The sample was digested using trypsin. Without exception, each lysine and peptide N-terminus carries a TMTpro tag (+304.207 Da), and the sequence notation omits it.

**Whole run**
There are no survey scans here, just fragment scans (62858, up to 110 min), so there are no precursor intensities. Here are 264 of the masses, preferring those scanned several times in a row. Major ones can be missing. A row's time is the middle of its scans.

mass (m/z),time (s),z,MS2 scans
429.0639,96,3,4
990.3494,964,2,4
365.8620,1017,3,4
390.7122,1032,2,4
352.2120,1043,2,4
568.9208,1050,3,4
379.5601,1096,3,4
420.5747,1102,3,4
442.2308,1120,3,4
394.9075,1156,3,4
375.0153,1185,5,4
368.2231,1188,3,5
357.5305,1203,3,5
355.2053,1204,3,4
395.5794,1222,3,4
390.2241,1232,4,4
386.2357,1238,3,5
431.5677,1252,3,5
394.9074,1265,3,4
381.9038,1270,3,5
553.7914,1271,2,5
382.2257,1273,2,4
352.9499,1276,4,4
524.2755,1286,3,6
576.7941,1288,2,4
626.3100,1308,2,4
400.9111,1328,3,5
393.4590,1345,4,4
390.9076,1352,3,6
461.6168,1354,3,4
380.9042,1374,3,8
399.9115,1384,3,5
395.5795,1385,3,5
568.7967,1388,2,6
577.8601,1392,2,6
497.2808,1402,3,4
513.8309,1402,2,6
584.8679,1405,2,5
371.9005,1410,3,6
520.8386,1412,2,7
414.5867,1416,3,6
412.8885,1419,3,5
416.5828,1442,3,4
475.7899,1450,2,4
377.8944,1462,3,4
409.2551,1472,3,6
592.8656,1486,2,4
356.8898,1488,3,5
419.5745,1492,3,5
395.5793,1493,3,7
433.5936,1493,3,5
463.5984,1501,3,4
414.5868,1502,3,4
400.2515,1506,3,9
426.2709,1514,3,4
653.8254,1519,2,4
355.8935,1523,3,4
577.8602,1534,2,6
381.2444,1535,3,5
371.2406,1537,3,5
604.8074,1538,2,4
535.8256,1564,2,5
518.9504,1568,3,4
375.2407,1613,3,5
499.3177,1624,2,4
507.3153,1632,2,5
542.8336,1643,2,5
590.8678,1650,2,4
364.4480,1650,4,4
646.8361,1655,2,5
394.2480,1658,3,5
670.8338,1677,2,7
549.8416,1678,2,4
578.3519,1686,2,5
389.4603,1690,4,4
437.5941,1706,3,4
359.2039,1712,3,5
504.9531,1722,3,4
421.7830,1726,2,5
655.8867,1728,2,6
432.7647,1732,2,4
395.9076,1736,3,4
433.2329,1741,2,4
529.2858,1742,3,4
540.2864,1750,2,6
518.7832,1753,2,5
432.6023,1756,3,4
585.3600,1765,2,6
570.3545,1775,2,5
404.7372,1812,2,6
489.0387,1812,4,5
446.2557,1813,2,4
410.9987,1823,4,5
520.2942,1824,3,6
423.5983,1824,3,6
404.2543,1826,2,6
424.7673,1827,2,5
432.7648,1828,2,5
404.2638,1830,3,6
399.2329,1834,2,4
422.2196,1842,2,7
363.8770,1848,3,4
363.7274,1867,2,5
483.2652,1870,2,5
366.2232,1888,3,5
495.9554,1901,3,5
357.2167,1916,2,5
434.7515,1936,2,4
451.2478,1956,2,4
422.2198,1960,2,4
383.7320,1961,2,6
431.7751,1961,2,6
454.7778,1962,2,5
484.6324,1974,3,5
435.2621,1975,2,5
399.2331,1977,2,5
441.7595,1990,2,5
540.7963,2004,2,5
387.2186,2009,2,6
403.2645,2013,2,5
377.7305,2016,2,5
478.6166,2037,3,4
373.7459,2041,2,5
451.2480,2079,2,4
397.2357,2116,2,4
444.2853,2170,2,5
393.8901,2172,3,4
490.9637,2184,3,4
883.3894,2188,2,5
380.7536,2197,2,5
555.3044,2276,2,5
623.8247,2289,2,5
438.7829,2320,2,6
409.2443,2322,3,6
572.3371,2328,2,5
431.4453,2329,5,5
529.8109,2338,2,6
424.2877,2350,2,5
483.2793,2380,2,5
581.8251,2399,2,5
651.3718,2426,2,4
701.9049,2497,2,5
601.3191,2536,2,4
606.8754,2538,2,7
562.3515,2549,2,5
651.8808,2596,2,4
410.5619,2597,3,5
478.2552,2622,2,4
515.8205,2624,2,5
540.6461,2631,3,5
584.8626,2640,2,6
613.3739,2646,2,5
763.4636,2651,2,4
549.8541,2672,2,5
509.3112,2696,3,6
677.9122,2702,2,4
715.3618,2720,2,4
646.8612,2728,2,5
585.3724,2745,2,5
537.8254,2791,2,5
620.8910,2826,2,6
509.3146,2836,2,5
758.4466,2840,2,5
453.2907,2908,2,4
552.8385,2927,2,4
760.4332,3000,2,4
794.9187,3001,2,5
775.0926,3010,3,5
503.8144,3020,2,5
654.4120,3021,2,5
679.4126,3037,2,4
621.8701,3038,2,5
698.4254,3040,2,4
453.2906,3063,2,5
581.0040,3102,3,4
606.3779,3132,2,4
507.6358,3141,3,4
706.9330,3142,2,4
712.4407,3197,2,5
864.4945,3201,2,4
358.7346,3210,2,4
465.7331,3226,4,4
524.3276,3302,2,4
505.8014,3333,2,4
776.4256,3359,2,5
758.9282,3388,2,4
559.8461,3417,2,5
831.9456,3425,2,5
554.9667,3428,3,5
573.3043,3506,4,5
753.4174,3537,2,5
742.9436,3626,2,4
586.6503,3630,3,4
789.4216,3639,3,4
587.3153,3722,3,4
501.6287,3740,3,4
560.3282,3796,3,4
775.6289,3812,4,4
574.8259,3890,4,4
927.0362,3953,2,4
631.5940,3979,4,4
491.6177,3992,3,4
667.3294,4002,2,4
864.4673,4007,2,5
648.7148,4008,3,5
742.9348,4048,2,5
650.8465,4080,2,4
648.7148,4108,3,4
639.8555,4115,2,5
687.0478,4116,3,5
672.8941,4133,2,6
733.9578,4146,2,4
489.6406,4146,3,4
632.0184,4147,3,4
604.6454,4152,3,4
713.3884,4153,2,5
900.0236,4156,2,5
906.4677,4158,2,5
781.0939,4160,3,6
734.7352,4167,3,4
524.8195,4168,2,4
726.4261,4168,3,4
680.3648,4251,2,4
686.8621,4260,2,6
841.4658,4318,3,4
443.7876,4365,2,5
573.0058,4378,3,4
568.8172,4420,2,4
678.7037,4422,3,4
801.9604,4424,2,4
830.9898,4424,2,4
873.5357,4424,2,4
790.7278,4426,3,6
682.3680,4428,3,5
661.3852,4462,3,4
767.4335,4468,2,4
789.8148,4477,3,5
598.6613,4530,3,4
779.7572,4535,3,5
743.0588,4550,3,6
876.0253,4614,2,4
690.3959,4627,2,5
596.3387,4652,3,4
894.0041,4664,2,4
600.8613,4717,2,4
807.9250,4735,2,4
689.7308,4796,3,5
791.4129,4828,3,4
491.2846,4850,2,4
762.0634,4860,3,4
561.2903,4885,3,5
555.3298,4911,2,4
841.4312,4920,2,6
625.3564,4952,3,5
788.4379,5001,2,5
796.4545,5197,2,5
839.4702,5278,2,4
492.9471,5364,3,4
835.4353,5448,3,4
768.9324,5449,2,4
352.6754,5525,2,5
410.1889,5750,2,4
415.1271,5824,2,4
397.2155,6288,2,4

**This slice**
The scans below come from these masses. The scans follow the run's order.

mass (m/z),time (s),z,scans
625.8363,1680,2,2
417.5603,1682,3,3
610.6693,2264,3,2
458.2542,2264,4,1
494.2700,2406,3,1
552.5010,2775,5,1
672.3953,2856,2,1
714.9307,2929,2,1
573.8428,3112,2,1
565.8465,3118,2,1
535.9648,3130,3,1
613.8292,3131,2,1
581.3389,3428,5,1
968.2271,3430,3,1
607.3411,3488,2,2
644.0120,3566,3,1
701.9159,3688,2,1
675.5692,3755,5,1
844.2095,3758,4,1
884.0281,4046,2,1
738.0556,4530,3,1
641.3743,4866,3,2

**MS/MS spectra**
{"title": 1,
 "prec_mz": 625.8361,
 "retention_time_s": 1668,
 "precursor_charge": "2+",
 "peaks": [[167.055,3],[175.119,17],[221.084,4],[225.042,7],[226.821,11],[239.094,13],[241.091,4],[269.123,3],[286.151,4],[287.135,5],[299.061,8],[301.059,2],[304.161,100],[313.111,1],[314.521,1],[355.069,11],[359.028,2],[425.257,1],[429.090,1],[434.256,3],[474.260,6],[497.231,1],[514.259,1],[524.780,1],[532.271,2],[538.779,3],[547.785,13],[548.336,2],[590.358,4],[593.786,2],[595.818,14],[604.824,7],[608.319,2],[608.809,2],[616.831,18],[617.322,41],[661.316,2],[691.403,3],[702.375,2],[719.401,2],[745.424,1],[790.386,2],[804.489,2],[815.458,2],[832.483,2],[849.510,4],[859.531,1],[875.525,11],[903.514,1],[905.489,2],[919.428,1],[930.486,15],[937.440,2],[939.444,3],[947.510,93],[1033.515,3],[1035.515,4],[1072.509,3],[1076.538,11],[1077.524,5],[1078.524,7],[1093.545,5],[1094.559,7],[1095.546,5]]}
Peptide: ERELDER
P(correct): 0.98
Lower-ranked matches: nothing close
Labelled peaks: 175.119 y(1), 286.151 y(2)-H2O, 287.135 y(2)-NH3, 304.161 y(2), 434.256 b(1), 474.260 b(5)²⁺, 514.259 y(4)-H2O, 532.271 y(4), 538.779 b(6)²⁺, 590.358 b(2), 616.831 p-H2O²⁺, 617.322 p-NH3²⁺, 661.316 y(5), 691.403 a(3), 702.375 b(3)-NH3, 719.401 b(3), 804.489 a(4), 815.458 b(4)-NH3, 832.483 b(4), 930.486 b(5)-NH3, 947.510 b(5)

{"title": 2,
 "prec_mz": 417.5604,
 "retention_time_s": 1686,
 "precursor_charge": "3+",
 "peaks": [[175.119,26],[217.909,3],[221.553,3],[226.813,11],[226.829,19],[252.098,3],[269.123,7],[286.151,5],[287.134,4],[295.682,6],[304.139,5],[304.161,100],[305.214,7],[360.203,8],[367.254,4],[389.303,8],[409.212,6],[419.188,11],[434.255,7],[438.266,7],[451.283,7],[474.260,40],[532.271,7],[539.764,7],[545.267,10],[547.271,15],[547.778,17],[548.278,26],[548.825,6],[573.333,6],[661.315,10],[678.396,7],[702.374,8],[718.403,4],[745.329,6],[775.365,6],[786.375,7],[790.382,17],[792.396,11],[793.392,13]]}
Same neutral mass as scan 1, at another charge and at about the same time. Recurring here: that scan's b(1), b(5)²⁺, y(1), y(2), y(4) and y(5).
Peptide: ERELDER
P(correct): 0.99
Lower-ranked matches: nothing close
Labelled peaks: 175.119 y(1), 286.151 y(2)-H2O, 287.134 y(2)-NH3, 295.682 b(2)²⁺, 304.161 y(2), 305.214 tag ion, 360.203 b(3)²⁺, 409.212 y(6)²⁺, 419.188 y(3), 434.255 b(1), 474.260 b(5)²⁺, 532.271 y(4), 573.333 b(2)-NH3, 661.315 y(5), 702.374 b(3)-NH3

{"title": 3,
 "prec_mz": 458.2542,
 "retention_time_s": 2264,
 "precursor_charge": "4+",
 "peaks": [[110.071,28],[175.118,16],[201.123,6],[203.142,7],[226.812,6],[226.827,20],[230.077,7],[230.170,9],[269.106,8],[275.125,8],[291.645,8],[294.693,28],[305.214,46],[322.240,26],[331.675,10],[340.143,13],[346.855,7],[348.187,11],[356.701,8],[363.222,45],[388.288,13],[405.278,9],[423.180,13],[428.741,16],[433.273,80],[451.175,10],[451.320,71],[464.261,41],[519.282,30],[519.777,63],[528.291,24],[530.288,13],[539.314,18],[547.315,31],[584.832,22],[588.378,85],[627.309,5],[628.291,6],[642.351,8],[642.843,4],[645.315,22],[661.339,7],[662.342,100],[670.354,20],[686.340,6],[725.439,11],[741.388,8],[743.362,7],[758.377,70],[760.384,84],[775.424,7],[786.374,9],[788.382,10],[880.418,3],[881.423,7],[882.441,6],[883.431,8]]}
Peptide: QNDLQAMHHK
P(correct): 0.99
Lower-ranked matches: nothing close
Labelled peaks: 110.071 imm H, 230.077 internal ND, 269.106 internal MH, 275.125 internal HH, 294.693 y(2)²⁺, 305.214 tag ion, 340.143 internal AMH, 363.222 y(3)²⁺, 405.278 a(1), 428.741 y(4)²⁺, 433.273 b(1), 451.320 y(1), 464.261 y(5)²⁺, 519.777 y(6)-NH3²⁺, 528.291 y(6)²⁺, 530.288 b(2)-NH3, 547.315 b(2), 584.832 y(7)²⁺, 588.378 y(2), 642.351 y(8)²⁺, 645.315 b(3)-NH3, 662.342 b(3), 725.439 y(3), 775.424 b(4)

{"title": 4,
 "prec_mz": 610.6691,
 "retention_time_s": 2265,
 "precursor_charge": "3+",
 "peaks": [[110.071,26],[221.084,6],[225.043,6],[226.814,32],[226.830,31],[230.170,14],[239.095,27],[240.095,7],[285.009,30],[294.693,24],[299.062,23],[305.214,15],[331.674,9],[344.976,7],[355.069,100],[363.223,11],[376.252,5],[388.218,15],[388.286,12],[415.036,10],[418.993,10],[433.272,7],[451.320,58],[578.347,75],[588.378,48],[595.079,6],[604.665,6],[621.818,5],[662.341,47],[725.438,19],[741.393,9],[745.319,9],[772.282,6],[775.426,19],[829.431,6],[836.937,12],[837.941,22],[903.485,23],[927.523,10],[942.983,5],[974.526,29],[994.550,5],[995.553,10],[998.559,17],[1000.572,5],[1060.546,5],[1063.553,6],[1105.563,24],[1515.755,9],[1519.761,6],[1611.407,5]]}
The same neutral mass as scan 3, in a different charge state and at about the same time. Recurring here: scan 3's b(1), b(3), b(4), y(1), y(2), y(2)²⁺, y(3) and y(3)²⁺.
Peptide: QNDLQAMHHK
P(correct): 0.99
Lower-ranked matches: nothing close
Labelled peaks: 110.071 imm H, 294.693 y(2)²⁺, 305.214 tag ion, 363.223 y(3)²⁺, 433.272 b(1), 451.320 y(1), 588.378 y(2), 604.665 p-H2O³⁺, 621.818 b(8)²⁺, 662.341 b(3), 725.438 y(3), 775.426 b(4), 903.485 b(5), 927.523 y(5), 974.526 b(6), 1105.563 b(7)

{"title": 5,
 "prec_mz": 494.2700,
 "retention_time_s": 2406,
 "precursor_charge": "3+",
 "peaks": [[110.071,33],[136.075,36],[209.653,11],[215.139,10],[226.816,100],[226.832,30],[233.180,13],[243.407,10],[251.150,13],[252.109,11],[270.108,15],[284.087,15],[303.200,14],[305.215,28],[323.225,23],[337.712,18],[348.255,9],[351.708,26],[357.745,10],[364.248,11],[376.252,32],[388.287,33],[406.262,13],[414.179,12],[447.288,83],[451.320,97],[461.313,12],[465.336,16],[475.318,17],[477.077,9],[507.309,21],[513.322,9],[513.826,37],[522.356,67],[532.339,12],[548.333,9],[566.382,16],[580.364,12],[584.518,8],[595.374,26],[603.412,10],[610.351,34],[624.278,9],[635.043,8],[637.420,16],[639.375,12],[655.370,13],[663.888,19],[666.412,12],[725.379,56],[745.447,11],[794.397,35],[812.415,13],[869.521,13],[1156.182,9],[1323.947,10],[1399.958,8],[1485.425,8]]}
Peptide: AAYDSM[Oxidation]AK
P(correct): 0.99
Lower-ranked matches: nothing close
Labelled peaks: 136.075 imm Y, 305.215 tag ion, 348.255 a(1), 376.252 b(1), 447.288 b(2), 451.320 y(1), 522.356 y(2), 610.351 b(3), 725.379 b(4), 794.397 b(5)-H2O, 812.415 b(5)

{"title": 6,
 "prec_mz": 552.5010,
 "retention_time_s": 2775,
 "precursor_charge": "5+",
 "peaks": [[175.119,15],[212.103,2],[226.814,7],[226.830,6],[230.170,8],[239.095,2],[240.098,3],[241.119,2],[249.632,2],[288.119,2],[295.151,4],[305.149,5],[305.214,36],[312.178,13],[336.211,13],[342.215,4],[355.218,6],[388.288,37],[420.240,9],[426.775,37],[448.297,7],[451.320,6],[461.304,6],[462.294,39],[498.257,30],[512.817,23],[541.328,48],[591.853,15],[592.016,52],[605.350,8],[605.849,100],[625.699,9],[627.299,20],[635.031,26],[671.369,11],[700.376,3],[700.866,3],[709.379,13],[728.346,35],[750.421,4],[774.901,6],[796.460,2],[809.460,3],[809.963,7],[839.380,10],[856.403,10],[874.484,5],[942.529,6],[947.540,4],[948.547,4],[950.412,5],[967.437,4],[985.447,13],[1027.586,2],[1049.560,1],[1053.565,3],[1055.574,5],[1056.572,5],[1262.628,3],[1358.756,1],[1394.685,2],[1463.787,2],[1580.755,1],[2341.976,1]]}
Peptide: DKATGEMKEQTEWHR
P(correct): 0.99
Lower-ranked matches: nothing close
Labelled peaks: 175.119 y(1), 241.119 y(3)-NH3²⁺, 249.632 y(3)²⁺, 288.119 internal TGE, 295.151 y(2)-NH3, 305.149 y(4)-H2O²⁺, 305.214 tag ion, 312.178 y(2), 420.240 b(1), 426.775 b(2)²⁺, 462.294 b(3)²⁺, 498.257 y(3), 512.817 b(4)²⁺, 541.328 b(5)²⁺, 592.016 b(8)³⁺, 605.849 b(6)²⁺, 627.299 y(4), 635.031 b(9)³⁺, 671.369 b(7)²⁺, 700.376 y(8)-H2O²⁺, 700.866 y(8)-NH3²⁺, 709.379 y(8)²⁺, 728.346 y(5), 774.901 y(9)²⁺, 839.380 y(6)-NH3, 856.403 y(6), 967.437 y(7)-H2O, 985.447 y(7)

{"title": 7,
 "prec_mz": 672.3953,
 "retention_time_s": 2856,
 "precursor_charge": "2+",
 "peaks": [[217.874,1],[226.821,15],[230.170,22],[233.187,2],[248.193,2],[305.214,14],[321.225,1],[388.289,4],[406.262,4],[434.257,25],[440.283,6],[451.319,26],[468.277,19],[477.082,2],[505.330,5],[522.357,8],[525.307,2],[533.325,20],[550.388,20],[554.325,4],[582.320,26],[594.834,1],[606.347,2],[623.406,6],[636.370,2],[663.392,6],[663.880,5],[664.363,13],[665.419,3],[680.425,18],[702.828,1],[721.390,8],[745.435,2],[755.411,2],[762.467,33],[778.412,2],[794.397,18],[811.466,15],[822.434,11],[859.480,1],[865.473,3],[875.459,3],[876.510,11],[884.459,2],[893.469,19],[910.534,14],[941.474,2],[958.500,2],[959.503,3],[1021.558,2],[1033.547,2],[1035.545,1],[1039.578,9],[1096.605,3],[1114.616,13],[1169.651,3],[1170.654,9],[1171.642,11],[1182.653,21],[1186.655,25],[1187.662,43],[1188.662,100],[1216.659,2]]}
Peptide: EVMGTAK
P(correct): 0.99
Lower-ranked matches: nothing close
Labelled peaks: 305.214 tag ion, 406.262 a(1), 434.257 b(1), 451.319 y(1), 505.330 a(2), 522.357 y(2), 533.325 b(2), 623.406 y(3), 636.370 a(3), 663.392 p-H2O²⁺, 663.880 p-NH3²⁺, 664.363 b(3), 680.425 y(4), 721.390 b(4), 811.466 y(5), 822.434 b(5), 865.473 a(6), 875.459 b(6)-H2O, 893.469 b(6), 910.534 y(6)

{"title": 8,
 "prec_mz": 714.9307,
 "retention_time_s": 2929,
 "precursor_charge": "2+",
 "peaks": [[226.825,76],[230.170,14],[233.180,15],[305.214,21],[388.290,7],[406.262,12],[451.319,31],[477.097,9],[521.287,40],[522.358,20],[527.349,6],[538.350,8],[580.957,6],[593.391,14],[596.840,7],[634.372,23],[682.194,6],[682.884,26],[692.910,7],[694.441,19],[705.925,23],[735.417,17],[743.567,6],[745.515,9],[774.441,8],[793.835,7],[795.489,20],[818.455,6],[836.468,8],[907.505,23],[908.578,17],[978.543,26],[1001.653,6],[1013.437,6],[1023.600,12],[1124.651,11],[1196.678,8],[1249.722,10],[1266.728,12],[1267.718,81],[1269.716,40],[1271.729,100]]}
Peptide: TDLTTAAK
P(correct): 0.99
Lower-ranked matches: nothing close
Labelled peaks: 305.214 tag ion, 406.262 b(1), 451.319 y(1), 521.287 b(2), 522.358 y(2), 593.391 y(3), 634.372 b(3), 694.441 y(4), 705.925 p-H2O²⁺, 735.417 b(4), 795.489 y(5), 818.455 b(5)-H2O, 836.468 b(5), 907.505 b(6), 908.578 y(6), 978.543 b(7), 1023.600 y(7)

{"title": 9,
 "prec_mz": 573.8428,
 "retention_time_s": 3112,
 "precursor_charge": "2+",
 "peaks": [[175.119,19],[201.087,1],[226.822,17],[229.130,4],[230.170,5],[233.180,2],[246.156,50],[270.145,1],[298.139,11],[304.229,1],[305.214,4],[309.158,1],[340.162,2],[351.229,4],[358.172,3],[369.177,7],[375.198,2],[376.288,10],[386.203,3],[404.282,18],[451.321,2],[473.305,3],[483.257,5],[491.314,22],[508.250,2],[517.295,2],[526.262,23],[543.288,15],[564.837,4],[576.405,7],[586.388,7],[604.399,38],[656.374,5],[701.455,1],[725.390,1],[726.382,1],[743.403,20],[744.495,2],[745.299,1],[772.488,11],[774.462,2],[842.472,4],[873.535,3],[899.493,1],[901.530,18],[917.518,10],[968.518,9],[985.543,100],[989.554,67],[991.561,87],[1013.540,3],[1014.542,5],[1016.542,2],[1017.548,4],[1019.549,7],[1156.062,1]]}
Peptide: VSLPAEAR
P(correct): 0.99
Lower-ranked matches: nothing close
Labelled peaks: 175.119 y(1), 201.087 internal AE, 229.130 y(2)-NH3, 246.156 y(2), 298.139 internal PAE, 305.214 tag ion, 358.172 y(3)-NH3, 369.177 internal PAEA, 375.198 y(3), 376.288 a(1), 404.282 b(1), 473.305 b(2)-H2O, 491.314 b(2), 526.262 y(5)-NH3, 543.288 y(5), 564.837 p-H2O²⁺, 576.405 a(3), 586.388 b(3)-H2O, 604.399 b(3), 656.374 y(6), 701.455 b(4), 725.390 y(7)-H2O, 726.382 y(7)-NH3, 743.403 y(7), 744.495 a(5), 772.488 b(5), 873.535 a(6), 901.530 b(6)

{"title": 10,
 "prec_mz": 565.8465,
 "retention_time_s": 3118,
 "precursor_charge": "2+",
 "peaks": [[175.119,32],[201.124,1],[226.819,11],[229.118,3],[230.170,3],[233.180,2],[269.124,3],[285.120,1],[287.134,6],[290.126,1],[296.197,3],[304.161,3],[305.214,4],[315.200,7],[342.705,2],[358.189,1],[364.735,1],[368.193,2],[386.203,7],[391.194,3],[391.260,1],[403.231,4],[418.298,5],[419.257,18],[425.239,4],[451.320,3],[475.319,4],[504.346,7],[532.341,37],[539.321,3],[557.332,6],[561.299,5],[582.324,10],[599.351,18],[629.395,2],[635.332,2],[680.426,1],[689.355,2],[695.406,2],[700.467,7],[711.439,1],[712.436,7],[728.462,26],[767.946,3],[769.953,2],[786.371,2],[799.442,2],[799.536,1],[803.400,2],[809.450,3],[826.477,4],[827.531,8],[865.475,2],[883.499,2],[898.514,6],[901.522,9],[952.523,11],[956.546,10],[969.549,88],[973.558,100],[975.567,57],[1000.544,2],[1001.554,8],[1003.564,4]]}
Peptide: NLPVVER
P(correct): 0.99
Lower-ranked matches: nothing close
Labelled peaks: 175.119 y(1), 287.134 y(2)-NH3, 296.197 internal PVV, 304.161 y(2), 305.214 tag ion, 386.203 y(3)-NH3, 391.260 a(1), 403.231 y(3), 419.257 b(1), 425.239 internal PVVE, 504.346 a(2), 532.341 b(2), 557.332 p-NH3²⁺, 582.324 y(5)-NH3, 599.351 y(5), 629.395 b(3), 695.406 y(6)-NH3, 700.467 a(4), 711.439 b(4)-NH3, 712.436 y(6), 728.462 b(4), 799.536 a(5), 827.531 b(5)

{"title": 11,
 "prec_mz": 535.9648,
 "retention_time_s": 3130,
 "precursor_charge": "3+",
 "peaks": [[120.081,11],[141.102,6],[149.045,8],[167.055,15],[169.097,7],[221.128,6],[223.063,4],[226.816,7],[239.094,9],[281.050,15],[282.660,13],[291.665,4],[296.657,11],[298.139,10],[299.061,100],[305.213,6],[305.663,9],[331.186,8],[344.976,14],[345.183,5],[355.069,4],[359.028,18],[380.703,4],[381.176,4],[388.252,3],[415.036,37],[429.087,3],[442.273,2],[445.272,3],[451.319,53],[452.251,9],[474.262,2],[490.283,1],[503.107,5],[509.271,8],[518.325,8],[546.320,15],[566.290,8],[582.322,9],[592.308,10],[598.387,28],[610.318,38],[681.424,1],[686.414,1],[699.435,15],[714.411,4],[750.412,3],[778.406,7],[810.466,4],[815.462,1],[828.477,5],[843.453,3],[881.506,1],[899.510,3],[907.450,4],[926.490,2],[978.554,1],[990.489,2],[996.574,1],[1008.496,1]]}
Peptide: M[Oxidation]GTPAETFK
P(correct): 0.99
Lower-ranked matches: nothing close
Labelled peaks: 120.081 imm F, 298.139 internal PAE, 305.213 tag ion, 445.272 b(2)-CH4SO, 451.319 y(1), 452.251 b(1), 509.271 b(2), 546.320 b(3)-CH4SO, 582.322 a(3), 592.308 b(3)-H2O, 598.387 y(2), 610.318 b(3), 681.424 y(3)-H2O, 699.435 y(3), 714.411 b(5)-CH4SO, 750.412 a(5), 778.406 b(5), 810.466 y(4)-H2O, 828.477 y(4), 843.453 b(6)-CH4SO, 881.506 y(5)-H2O, 899.510 y(5), 907.450 b(6), 978.554 y(6)-H2O, 990.489 b(7)-H2O, 996.574 y(6), 1008.496 b(7)

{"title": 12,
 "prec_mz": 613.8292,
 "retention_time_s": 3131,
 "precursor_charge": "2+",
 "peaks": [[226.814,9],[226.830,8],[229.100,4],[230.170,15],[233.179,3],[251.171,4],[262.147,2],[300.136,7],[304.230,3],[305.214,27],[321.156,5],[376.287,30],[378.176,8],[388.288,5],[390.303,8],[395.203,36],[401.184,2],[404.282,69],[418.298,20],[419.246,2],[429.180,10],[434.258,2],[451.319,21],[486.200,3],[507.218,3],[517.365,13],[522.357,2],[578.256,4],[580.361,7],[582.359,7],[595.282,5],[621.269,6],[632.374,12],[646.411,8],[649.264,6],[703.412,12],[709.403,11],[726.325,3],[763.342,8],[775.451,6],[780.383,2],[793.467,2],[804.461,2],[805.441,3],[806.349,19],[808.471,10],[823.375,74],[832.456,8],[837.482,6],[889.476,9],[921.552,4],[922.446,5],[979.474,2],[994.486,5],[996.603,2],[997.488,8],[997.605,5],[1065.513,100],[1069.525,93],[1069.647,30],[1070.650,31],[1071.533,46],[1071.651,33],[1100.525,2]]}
Peptide: VPMAEGYR
P(correct): 0.99
Lower-ranked matches: nothing close
Labelled peaks: 300.136 internal PMA, 305.214 tag ion, 321.156 y(2)-NH3, 376.287 a(1), 378.176 y(3)-NH3, 395.203 y(3), 404.282 b(1), 429.180 internal PMAE, 486.200 internal PMAEG, 507.218 y(4)-NH3, 578.256 y(5)-NH3, 595.282 y(5), 632.374 b(3), 649.264 internal PMAEGY, 703.412 b(4), 726.325 y(6), 804.461 a(5), 806.349 y(7)-NH3, 823.375 y(7), 832.456 b(5), 889.476 b(6)

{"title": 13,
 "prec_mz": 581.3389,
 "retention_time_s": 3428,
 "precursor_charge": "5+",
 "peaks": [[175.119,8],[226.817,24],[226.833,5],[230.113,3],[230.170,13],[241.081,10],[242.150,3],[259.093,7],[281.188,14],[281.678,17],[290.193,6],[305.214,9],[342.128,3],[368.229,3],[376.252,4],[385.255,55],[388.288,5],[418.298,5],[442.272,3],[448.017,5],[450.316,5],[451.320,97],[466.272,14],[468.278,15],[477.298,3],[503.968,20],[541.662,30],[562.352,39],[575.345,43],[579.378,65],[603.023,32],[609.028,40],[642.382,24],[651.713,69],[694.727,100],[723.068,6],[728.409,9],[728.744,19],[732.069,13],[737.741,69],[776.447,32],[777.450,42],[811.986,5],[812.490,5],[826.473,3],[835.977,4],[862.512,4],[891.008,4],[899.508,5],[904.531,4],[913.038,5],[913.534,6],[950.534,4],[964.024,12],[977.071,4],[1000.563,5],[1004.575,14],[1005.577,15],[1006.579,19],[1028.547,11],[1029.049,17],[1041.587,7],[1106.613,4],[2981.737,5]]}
Peptide: SGTRKEELLTTQEELQK
P(correct): 0.99
Lower-ranked matches: nothing close
Labelled peaks: 230.113 internal TQ, 241.081 internal EE-H2O, 242.150 internal LQ, 259.093 internal EE, 281.678 y(2)-NH3²⁺, 290.193 y(2)²⁺, 305.214 tag ion, 451.320 y(1), 466.272 b(7)³⁺, 503.968 b(8)³⁺, 541.662 b(9)³⁺, 562.352 y(2)-NH3, 575.345 b(10)³⁺, 579.378 y(2), 609.028 b(11)³⁺, 651.713 b(12)³⁺, 694.727 b(13)³⁺, 737.741 b(14)³⁺, 811.986 b(9)²⁺, 812.490 b(9)²⁺+i, 862.512 b(10)²⁺, 904.531 b(11)-NH3²⁺, 913.038 b(11)²⁺, 913.534 b(11)²⁺+i, 977.071 b(12)²⁺, 1041.587 b(13)²⁺

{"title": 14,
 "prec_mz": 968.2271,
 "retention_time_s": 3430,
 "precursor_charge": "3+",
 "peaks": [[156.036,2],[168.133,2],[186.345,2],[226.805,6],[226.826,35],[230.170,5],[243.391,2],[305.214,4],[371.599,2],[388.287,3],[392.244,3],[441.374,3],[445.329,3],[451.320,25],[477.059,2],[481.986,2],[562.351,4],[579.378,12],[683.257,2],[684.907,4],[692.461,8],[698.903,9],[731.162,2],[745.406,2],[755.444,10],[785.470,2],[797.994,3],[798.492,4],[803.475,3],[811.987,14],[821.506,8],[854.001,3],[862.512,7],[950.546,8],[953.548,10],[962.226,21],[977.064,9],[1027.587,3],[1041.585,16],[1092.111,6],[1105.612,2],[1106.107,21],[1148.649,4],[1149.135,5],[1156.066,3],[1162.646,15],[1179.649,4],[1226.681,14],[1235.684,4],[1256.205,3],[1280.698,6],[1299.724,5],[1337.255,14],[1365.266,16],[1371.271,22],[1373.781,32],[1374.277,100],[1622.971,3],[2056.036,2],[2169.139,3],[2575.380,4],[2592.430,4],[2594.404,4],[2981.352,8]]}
The same neutral mass as scan 13, in a different charge state and at about the same time. Shared peaks include that scan's b(9)²⁺, b(10)²⁺, b(12)²⁺, b(13)²⁺, y(1) and y(2).
Peptide: SGTRKEELLTTQEELQK
P(correct): 0.99
Lower-ranked matches: nothing close
Labelled peaks: 305.214 tag ion, 392.244 b(1), 451.320 y(1), 562.351 y(2)-NH3, 579.378 y(2), 692.461 y(3), 698.903 b(7)²⁺, 755.444 b(8)²⁺, 803.475 b(9)-NH3²⁺, 811.987 b(9)²⁺, 821.506 y(4), 854.001 b(10)-NH3²⁺, 862.512 b(10)²⁺, 950.546 y(5), 962.226 p-H2O³⁺, 977.064 b(12)²⁺, 1041.585 b(13)²⁺, 1106.107 b(14)²⁺, 1162.646 b(15)²⁺, 1179.649 y(7), 1226.681 b(16)²⁺, 1256.205 y(16)²⁺, 1280.698 y(8), 1622.971 b(9)

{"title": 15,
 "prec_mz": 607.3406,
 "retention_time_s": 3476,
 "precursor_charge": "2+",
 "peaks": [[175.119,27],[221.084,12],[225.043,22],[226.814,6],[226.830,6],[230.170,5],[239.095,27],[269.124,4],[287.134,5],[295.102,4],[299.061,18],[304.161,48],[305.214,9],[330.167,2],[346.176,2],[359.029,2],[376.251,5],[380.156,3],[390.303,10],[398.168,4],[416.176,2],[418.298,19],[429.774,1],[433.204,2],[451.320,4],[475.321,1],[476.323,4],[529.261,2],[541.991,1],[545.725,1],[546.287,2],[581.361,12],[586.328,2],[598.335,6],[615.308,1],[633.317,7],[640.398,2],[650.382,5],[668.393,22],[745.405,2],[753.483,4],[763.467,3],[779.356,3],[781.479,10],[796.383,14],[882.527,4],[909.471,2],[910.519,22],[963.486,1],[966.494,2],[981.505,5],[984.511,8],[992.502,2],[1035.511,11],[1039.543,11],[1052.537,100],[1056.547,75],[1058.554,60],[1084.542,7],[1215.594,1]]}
Peptide: IYSLEER
P(correct): 0.80
Lower-ranked matches: IYSIEER 0.20
The I/L forms fit the peaks equally well.
Labelled peaks under the best match: 175.119 y(1), 287.134 y(2)-NH3, 304.161 y(2), 305.214 tag ion, 330.167 internal SLE, 390.303 a(1), 416.176 y(3)-NH3, 418.298 b(1), 433.204 y(3), 529.261 y(4)-NH3, 546.287 y(4), 581.361 b(2), 598.335 p-H2O²⁺, 615.308 y(5)-H2O, 633.317 y(5), 640.398 a(3), 650.382 b(3)-H2O, 668.393 b(3), 753.483 a(4), 763.467 b(4)-H2O, 779.356 y(6)-NH3, 781.479 b(4), 796.383 y(6), 882.527 a(5), 910.519 b(5)

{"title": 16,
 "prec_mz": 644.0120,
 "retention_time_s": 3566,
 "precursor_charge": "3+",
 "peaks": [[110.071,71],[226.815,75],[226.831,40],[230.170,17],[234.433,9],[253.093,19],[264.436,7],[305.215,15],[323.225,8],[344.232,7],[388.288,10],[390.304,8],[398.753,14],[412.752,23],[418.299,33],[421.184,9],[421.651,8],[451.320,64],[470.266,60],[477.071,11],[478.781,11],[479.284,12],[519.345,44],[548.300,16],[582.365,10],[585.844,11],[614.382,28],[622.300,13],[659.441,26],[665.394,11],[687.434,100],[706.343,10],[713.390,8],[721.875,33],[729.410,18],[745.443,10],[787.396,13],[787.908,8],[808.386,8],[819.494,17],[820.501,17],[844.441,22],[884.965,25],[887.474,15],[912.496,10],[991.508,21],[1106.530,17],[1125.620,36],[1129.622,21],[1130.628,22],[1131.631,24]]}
Peptide: ITPAHDFN[Deamidated]DYK
P(correct): 0.99
Lower-ranked matches: nothing close
Labelled peaks: 110.071 imm H, 253.093 internal HD, 305.215 tag ion, 390.304 a(1), 412.752 b(5)²⁺, 418.299 b(1), 421.184 internal PAHD, 451.320 y(1), 470.266 b(6)²⁺, 519.345 b(2), 614.382 y(2), 622.300 y(7)²⁺, 659.441 a(4), 687.434 b(4), 706.343 y(9)²⁺, 729.410 y(3), 844.441 y(4), 991.508 y(5), 1106.530 y(6)

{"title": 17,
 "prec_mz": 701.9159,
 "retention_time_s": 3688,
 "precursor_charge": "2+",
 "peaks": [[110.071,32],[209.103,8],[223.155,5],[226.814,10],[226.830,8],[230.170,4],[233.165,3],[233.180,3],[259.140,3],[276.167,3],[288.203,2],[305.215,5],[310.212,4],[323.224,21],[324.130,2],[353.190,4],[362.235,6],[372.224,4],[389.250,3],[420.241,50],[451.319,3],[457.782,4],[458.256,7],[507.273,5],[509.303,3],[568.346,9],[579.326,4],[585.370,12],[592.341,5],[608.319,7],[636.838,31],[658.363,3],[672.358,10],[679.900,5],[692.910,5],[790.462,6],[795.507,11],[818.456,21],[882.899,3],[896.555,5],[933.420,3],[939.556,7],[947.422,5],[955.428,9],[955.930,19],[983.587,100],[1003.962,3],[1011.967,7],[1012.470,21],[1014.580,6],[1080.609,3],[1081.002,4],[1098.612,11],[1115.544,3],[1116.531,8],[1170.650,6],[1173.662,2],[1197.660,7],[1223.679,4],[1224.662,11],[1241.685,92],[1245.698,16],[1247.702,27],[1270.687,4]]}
Peptide: N[Deamidated]STPIPVITR
P(correct): 0.99
Lower-ranked matches: nothing close
Labelled peaks: 259.140 y(2)-NH3, 276.167 y(2), 305.215 tag ion, 310.212 internal IPV, 372.224 y(3)-NH3, 389.250 y(3), 420.241 b(1), 507.273 b(2), 568.346 y(5)-NH3, 585.370 y(5), 608.319 b(3), 692.910 p-H2O²⁺, 790.462 a(5), 795.507 y(7), 818.456 b(5), 896.555 y(8), 983.587 y(9), 1014.580 b(7)

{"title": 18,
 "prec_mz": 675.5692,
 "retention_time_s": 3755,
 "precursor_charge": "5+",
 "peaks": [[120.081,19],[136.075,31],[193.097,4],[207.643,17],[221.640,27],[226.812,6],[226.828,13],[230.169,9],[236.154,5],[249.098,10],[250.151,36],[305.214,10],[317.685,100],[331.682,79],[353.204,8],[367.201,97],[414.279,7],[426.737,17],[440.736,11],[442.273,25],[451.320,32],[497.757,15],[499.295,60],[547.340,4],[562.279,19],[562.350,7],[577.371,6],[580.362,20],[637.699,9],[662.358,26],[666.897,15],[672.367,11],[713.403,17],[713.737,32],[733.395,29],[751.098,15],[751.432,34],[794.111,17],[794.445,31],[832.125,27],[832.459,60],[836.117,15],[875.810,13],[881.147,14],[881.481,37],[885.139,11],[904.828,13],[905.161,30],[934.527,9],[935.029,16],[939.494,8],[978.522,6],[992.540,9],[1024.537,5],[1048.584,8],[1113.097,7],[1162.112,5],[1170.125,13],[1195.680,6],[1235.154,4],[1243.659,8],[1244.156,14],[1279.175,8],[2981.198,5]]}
Peptide: HGYAFNELDLGKREPVTEEEK
P(correct): 0.99
Lower-ranked matches: nothing close
Labelled peaks: 120.081 imm F, 136.075 imm Y, 221.640 b(1)²⁺, 250.151 b(2)²⁺, 305.214 tag ion, 331.682 b(3)²⁺, 367.201 b(4)²⁺, 414.279 a(1), 440.736 b(5)²⁺, 442.273 b(1), 451.320 y(1), 497.757 b(6)²⁺, 499.295 b(2), 562.279 b(7)²⁺, 562.350 y(2)-H2O, 580.362 y(2), 662.358 b(3), 713.403 y(13)³⁺, 713.737 y(13)³⁺+i, 733.395 b(4), 751.098 y(14)³⁺, 751.432 y(14)³⁺+i, 794.111 y(15)³⁺, 794.445 y(15)³⁺+i, 832.125 y(16)³⁺, 832.459 y(16)³⁺+i, 881.147 y(17)³⁺, 881.481 y(17)³⁺+i, 904.828 y(18)³⁺, 905.161 y(18)³⁺+i, 939.494 y(5)

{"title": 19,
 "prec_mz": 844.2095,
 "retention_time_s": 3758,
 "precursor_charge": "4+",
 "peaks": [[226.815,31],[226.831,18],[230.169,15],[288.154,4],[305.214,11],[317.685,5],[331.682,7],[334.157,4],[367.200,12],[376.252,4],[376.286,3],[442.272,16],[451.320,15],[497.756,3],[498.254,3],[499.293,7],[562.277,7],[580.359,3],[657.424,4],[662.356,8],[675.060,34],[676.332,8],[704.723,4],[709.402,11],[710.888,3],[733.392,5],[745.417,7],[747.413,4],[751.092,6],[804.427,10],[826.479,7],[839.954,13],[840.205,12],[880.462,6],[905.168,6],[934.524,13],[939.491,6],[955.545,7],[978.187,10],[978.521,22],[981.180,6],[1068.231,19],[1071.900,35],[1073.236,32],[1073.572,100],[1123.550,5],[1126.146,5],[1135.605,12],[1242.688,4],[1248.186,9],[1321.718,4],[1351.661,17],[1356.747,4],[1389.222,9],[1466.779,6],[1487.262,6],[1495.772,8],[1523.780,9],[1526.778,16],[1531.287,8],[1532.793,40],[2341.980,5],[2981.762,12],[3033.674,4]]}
Same neutral mass as scan 18, at another charge and at about the same time. Recurring here: scan 18's b(4), b(4)²⁺, b(6)²⁺, b(7)²⁺, y(1), y(2), y(5) and y(14)³⁺.
Peptide: HGYAFNELDLGKREPVTEEEK
P(correct): 0.99
Lower-ranked matches: nothing close
Labelled peaks: 305.214 tag ion, 331.682 b(3)²⁺, 367.200 b(4)²⁺, 442.272 b(1), 451.320 y(1), 497.756 b(6)²⁺, 498.254 b(6)²⁺+i, 499.293 b(2), 562.277 b(7)²⁺, 580.359 y(2), 662.356 b(3), 675.060 y(12)³⁺, 676.332 b(9)²⁺, 709.402 y(3), 710.888 y(9)²⁺, 733.392 b(4), 751.092 y(14)³⁺, 839.954 p-NH3⁴⁺, 840.205 p-NH3⁴⁺+i, 880.462 b(5), 939.491 y(5), 955.545 y(11)²⁺, 978.187 y(20)³⁺, 978.521 y(20)³⁺+i, 1123.550 b(7), 1126.146 y(14)²⁺, 1135.605 y(7), 1351.661 b(9), 1356.747 y(18)²⁺, 1389.222 b(19)-NH3²⁺, 1466.779 y(20)²⁺

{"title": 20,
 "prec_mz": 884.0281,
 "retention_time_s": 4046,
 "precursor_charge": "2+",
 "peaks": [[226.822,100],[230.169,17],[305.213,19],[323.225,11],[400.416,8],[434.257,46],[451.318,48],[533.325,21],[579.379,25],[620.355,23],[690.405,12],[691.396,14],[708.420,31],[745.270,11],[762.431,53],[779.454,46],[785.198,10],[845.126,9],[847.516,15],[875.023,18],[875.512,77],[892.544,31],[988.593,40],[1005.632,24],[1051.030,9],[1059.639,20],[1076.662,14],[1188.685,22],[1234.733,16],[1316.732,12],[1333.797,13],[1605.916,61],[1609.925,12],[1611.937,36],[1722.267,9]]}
Peptide: EVSAALLAEQK
P(correct): 0.99
Lower-ranked matches: nothing close
Labelled peaks: 305.213 tag ion, 434.257 b(1), 451.318 y(1), 533.325 b(2), 579.379 y(2), 620.355 b(3), 690.405 y(3)-H2O, 691.396 b(4), 708.420 y(3), 762.431 b(5), 779.454 y(4), 847.516 a(6), 875.023 p-H2O²⁺, 875.512 b(6), 892.544 y(5), 988.593 b(7), 1005.632 y(6), 1059.639 b(8), 1076.662 y(7), 1188.685 b(9), 1234.733 y(9), 1316.732 b(10), 1333.797 y(10)

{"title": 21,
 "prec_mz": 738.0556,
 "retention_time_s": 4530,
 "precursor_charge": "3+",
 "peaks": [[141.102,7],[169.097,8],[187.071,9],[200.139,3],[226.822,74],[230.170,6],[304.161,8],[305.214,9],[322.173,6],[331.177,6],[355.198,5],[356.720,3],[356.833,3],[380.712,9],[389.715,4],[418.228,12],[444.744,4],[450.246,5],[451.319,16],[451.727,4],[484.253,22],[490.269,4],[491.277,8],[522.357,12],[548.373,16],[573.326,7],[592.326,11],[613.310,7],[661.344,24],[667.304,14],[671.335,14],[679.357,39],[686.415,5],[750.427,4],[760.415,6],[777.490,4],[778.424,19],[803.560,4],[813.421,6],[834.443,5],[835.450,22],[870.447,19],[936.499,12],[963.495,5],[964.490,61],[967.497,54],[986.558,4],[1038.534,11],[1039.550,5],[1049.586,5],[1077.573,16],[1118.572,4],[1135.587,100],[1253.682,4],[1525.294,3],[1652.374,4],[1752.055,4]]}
Peptide: GETSVGELPAPGSLYFQR
P(correct): 0.99
Lower-ranked matches: nothing close
Labelled peaks: 141.102 internal PA-CO, 169.097 internal PA, 187.071 internal GE, 305.214 tag ion, 355.198 internal PGSL, 450.246 y(3), 484.253 y(8)²⁺, 491.277 b(2), 592.326 b(3), 613.310 y(4), 661.344 b(4)-H2O, 679.357 b(4), 750.427 a(5), 760.415 b(5)-H2O, 778.424 b(5), 813.421 y(6), 835.450 b(6), 870.447 y(7), 936.499 a(7), 964.490 b(7), 967.497 y(8), 1038.534 y(9), 1077.573 b(8), 1118.572 y(10)-NH3, 1135.587 y(10)

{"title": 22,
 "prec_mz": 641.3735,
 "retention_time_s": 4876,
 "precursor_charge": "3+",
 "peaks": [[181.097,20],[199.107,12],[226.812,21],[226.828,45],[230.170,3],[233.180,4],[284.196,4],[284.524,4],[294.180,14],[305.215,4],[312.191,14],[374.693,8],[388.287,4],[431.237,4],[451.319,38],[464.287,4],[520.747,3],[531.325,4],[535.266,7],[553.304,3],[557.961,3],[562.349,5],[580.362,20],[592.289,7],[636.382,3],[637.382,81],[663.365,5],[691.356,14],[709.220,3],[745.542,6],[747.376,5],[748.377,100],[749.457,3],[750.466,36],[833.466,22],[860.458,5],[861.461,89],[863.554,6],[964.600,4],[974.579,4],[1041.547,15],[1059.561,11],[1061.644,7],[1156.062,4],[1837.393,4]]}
Peptide: DN[Deamidated]GVGIPTILGEK
P(correct): 0.98
Lower-ranked matches: nothing close
Labelled peaks: 181.097 internal PT-H2O, 199.107 internal PT, 284.196 internal ILG, 294.180 internal IPT-H2O, 305.215 tag ion, 312.191 internal IPT, 451.319 y(1), 531.325 y(7)²⁺, 535.266 b(2), 562.349 y(2)-H2O, 580.362 y(2), 592.289 b(3), 637.382 y(3), 663.365 a(4), 691.356 b(4), 748.377 b(5), 750.466 y(4), 833.466 a(6), 861.461 b(6), 863.554 y(5), 964.600 y(6), 1041.547 b(8)-H2O, 1059.561 b(8), 1061.644 y(7)

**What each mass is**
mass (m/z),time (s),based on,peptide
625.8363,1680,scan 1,ERELDER
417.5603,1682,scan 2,ERELDER
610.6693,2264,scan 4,QNDLQAMHHK
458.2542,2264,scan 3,QNDLQAMHHK
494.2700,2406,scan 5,AAYDSM[Oxidation]AK
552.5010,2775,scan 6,DKATGEMKEQTEWHR
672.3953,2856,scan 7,EVMGTAK
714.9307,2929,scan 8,TDLTTAAK
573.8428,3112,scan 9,VSLPAEAR
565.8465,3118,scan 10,NLPVVER
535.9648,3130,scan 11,M[Oxidation]GTPAETFK
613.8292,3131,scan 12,VPMAEGYR
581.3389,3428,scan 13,SGTRKEELLTTQEELQK
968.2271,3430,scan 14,SGTRKEELLTTQEELQK
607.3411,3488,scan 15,IYSLEER (I or L uncertain)
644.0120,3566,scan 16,ITPAHDFN[Deamidated]DYK
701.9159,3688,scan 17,N[Deamidated]STPIPVITR
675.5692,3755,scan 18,HGYAFNELDLGKREPVTEEEK
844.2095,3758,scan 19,HGYAFNELDLGKREPVTEEEK
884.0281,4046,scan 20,EVSAALLAEQK
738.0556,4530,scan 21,GETSVGELPAPGSLYFQR
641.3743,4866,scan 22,DN[Deamidated]GVGIPTILGEK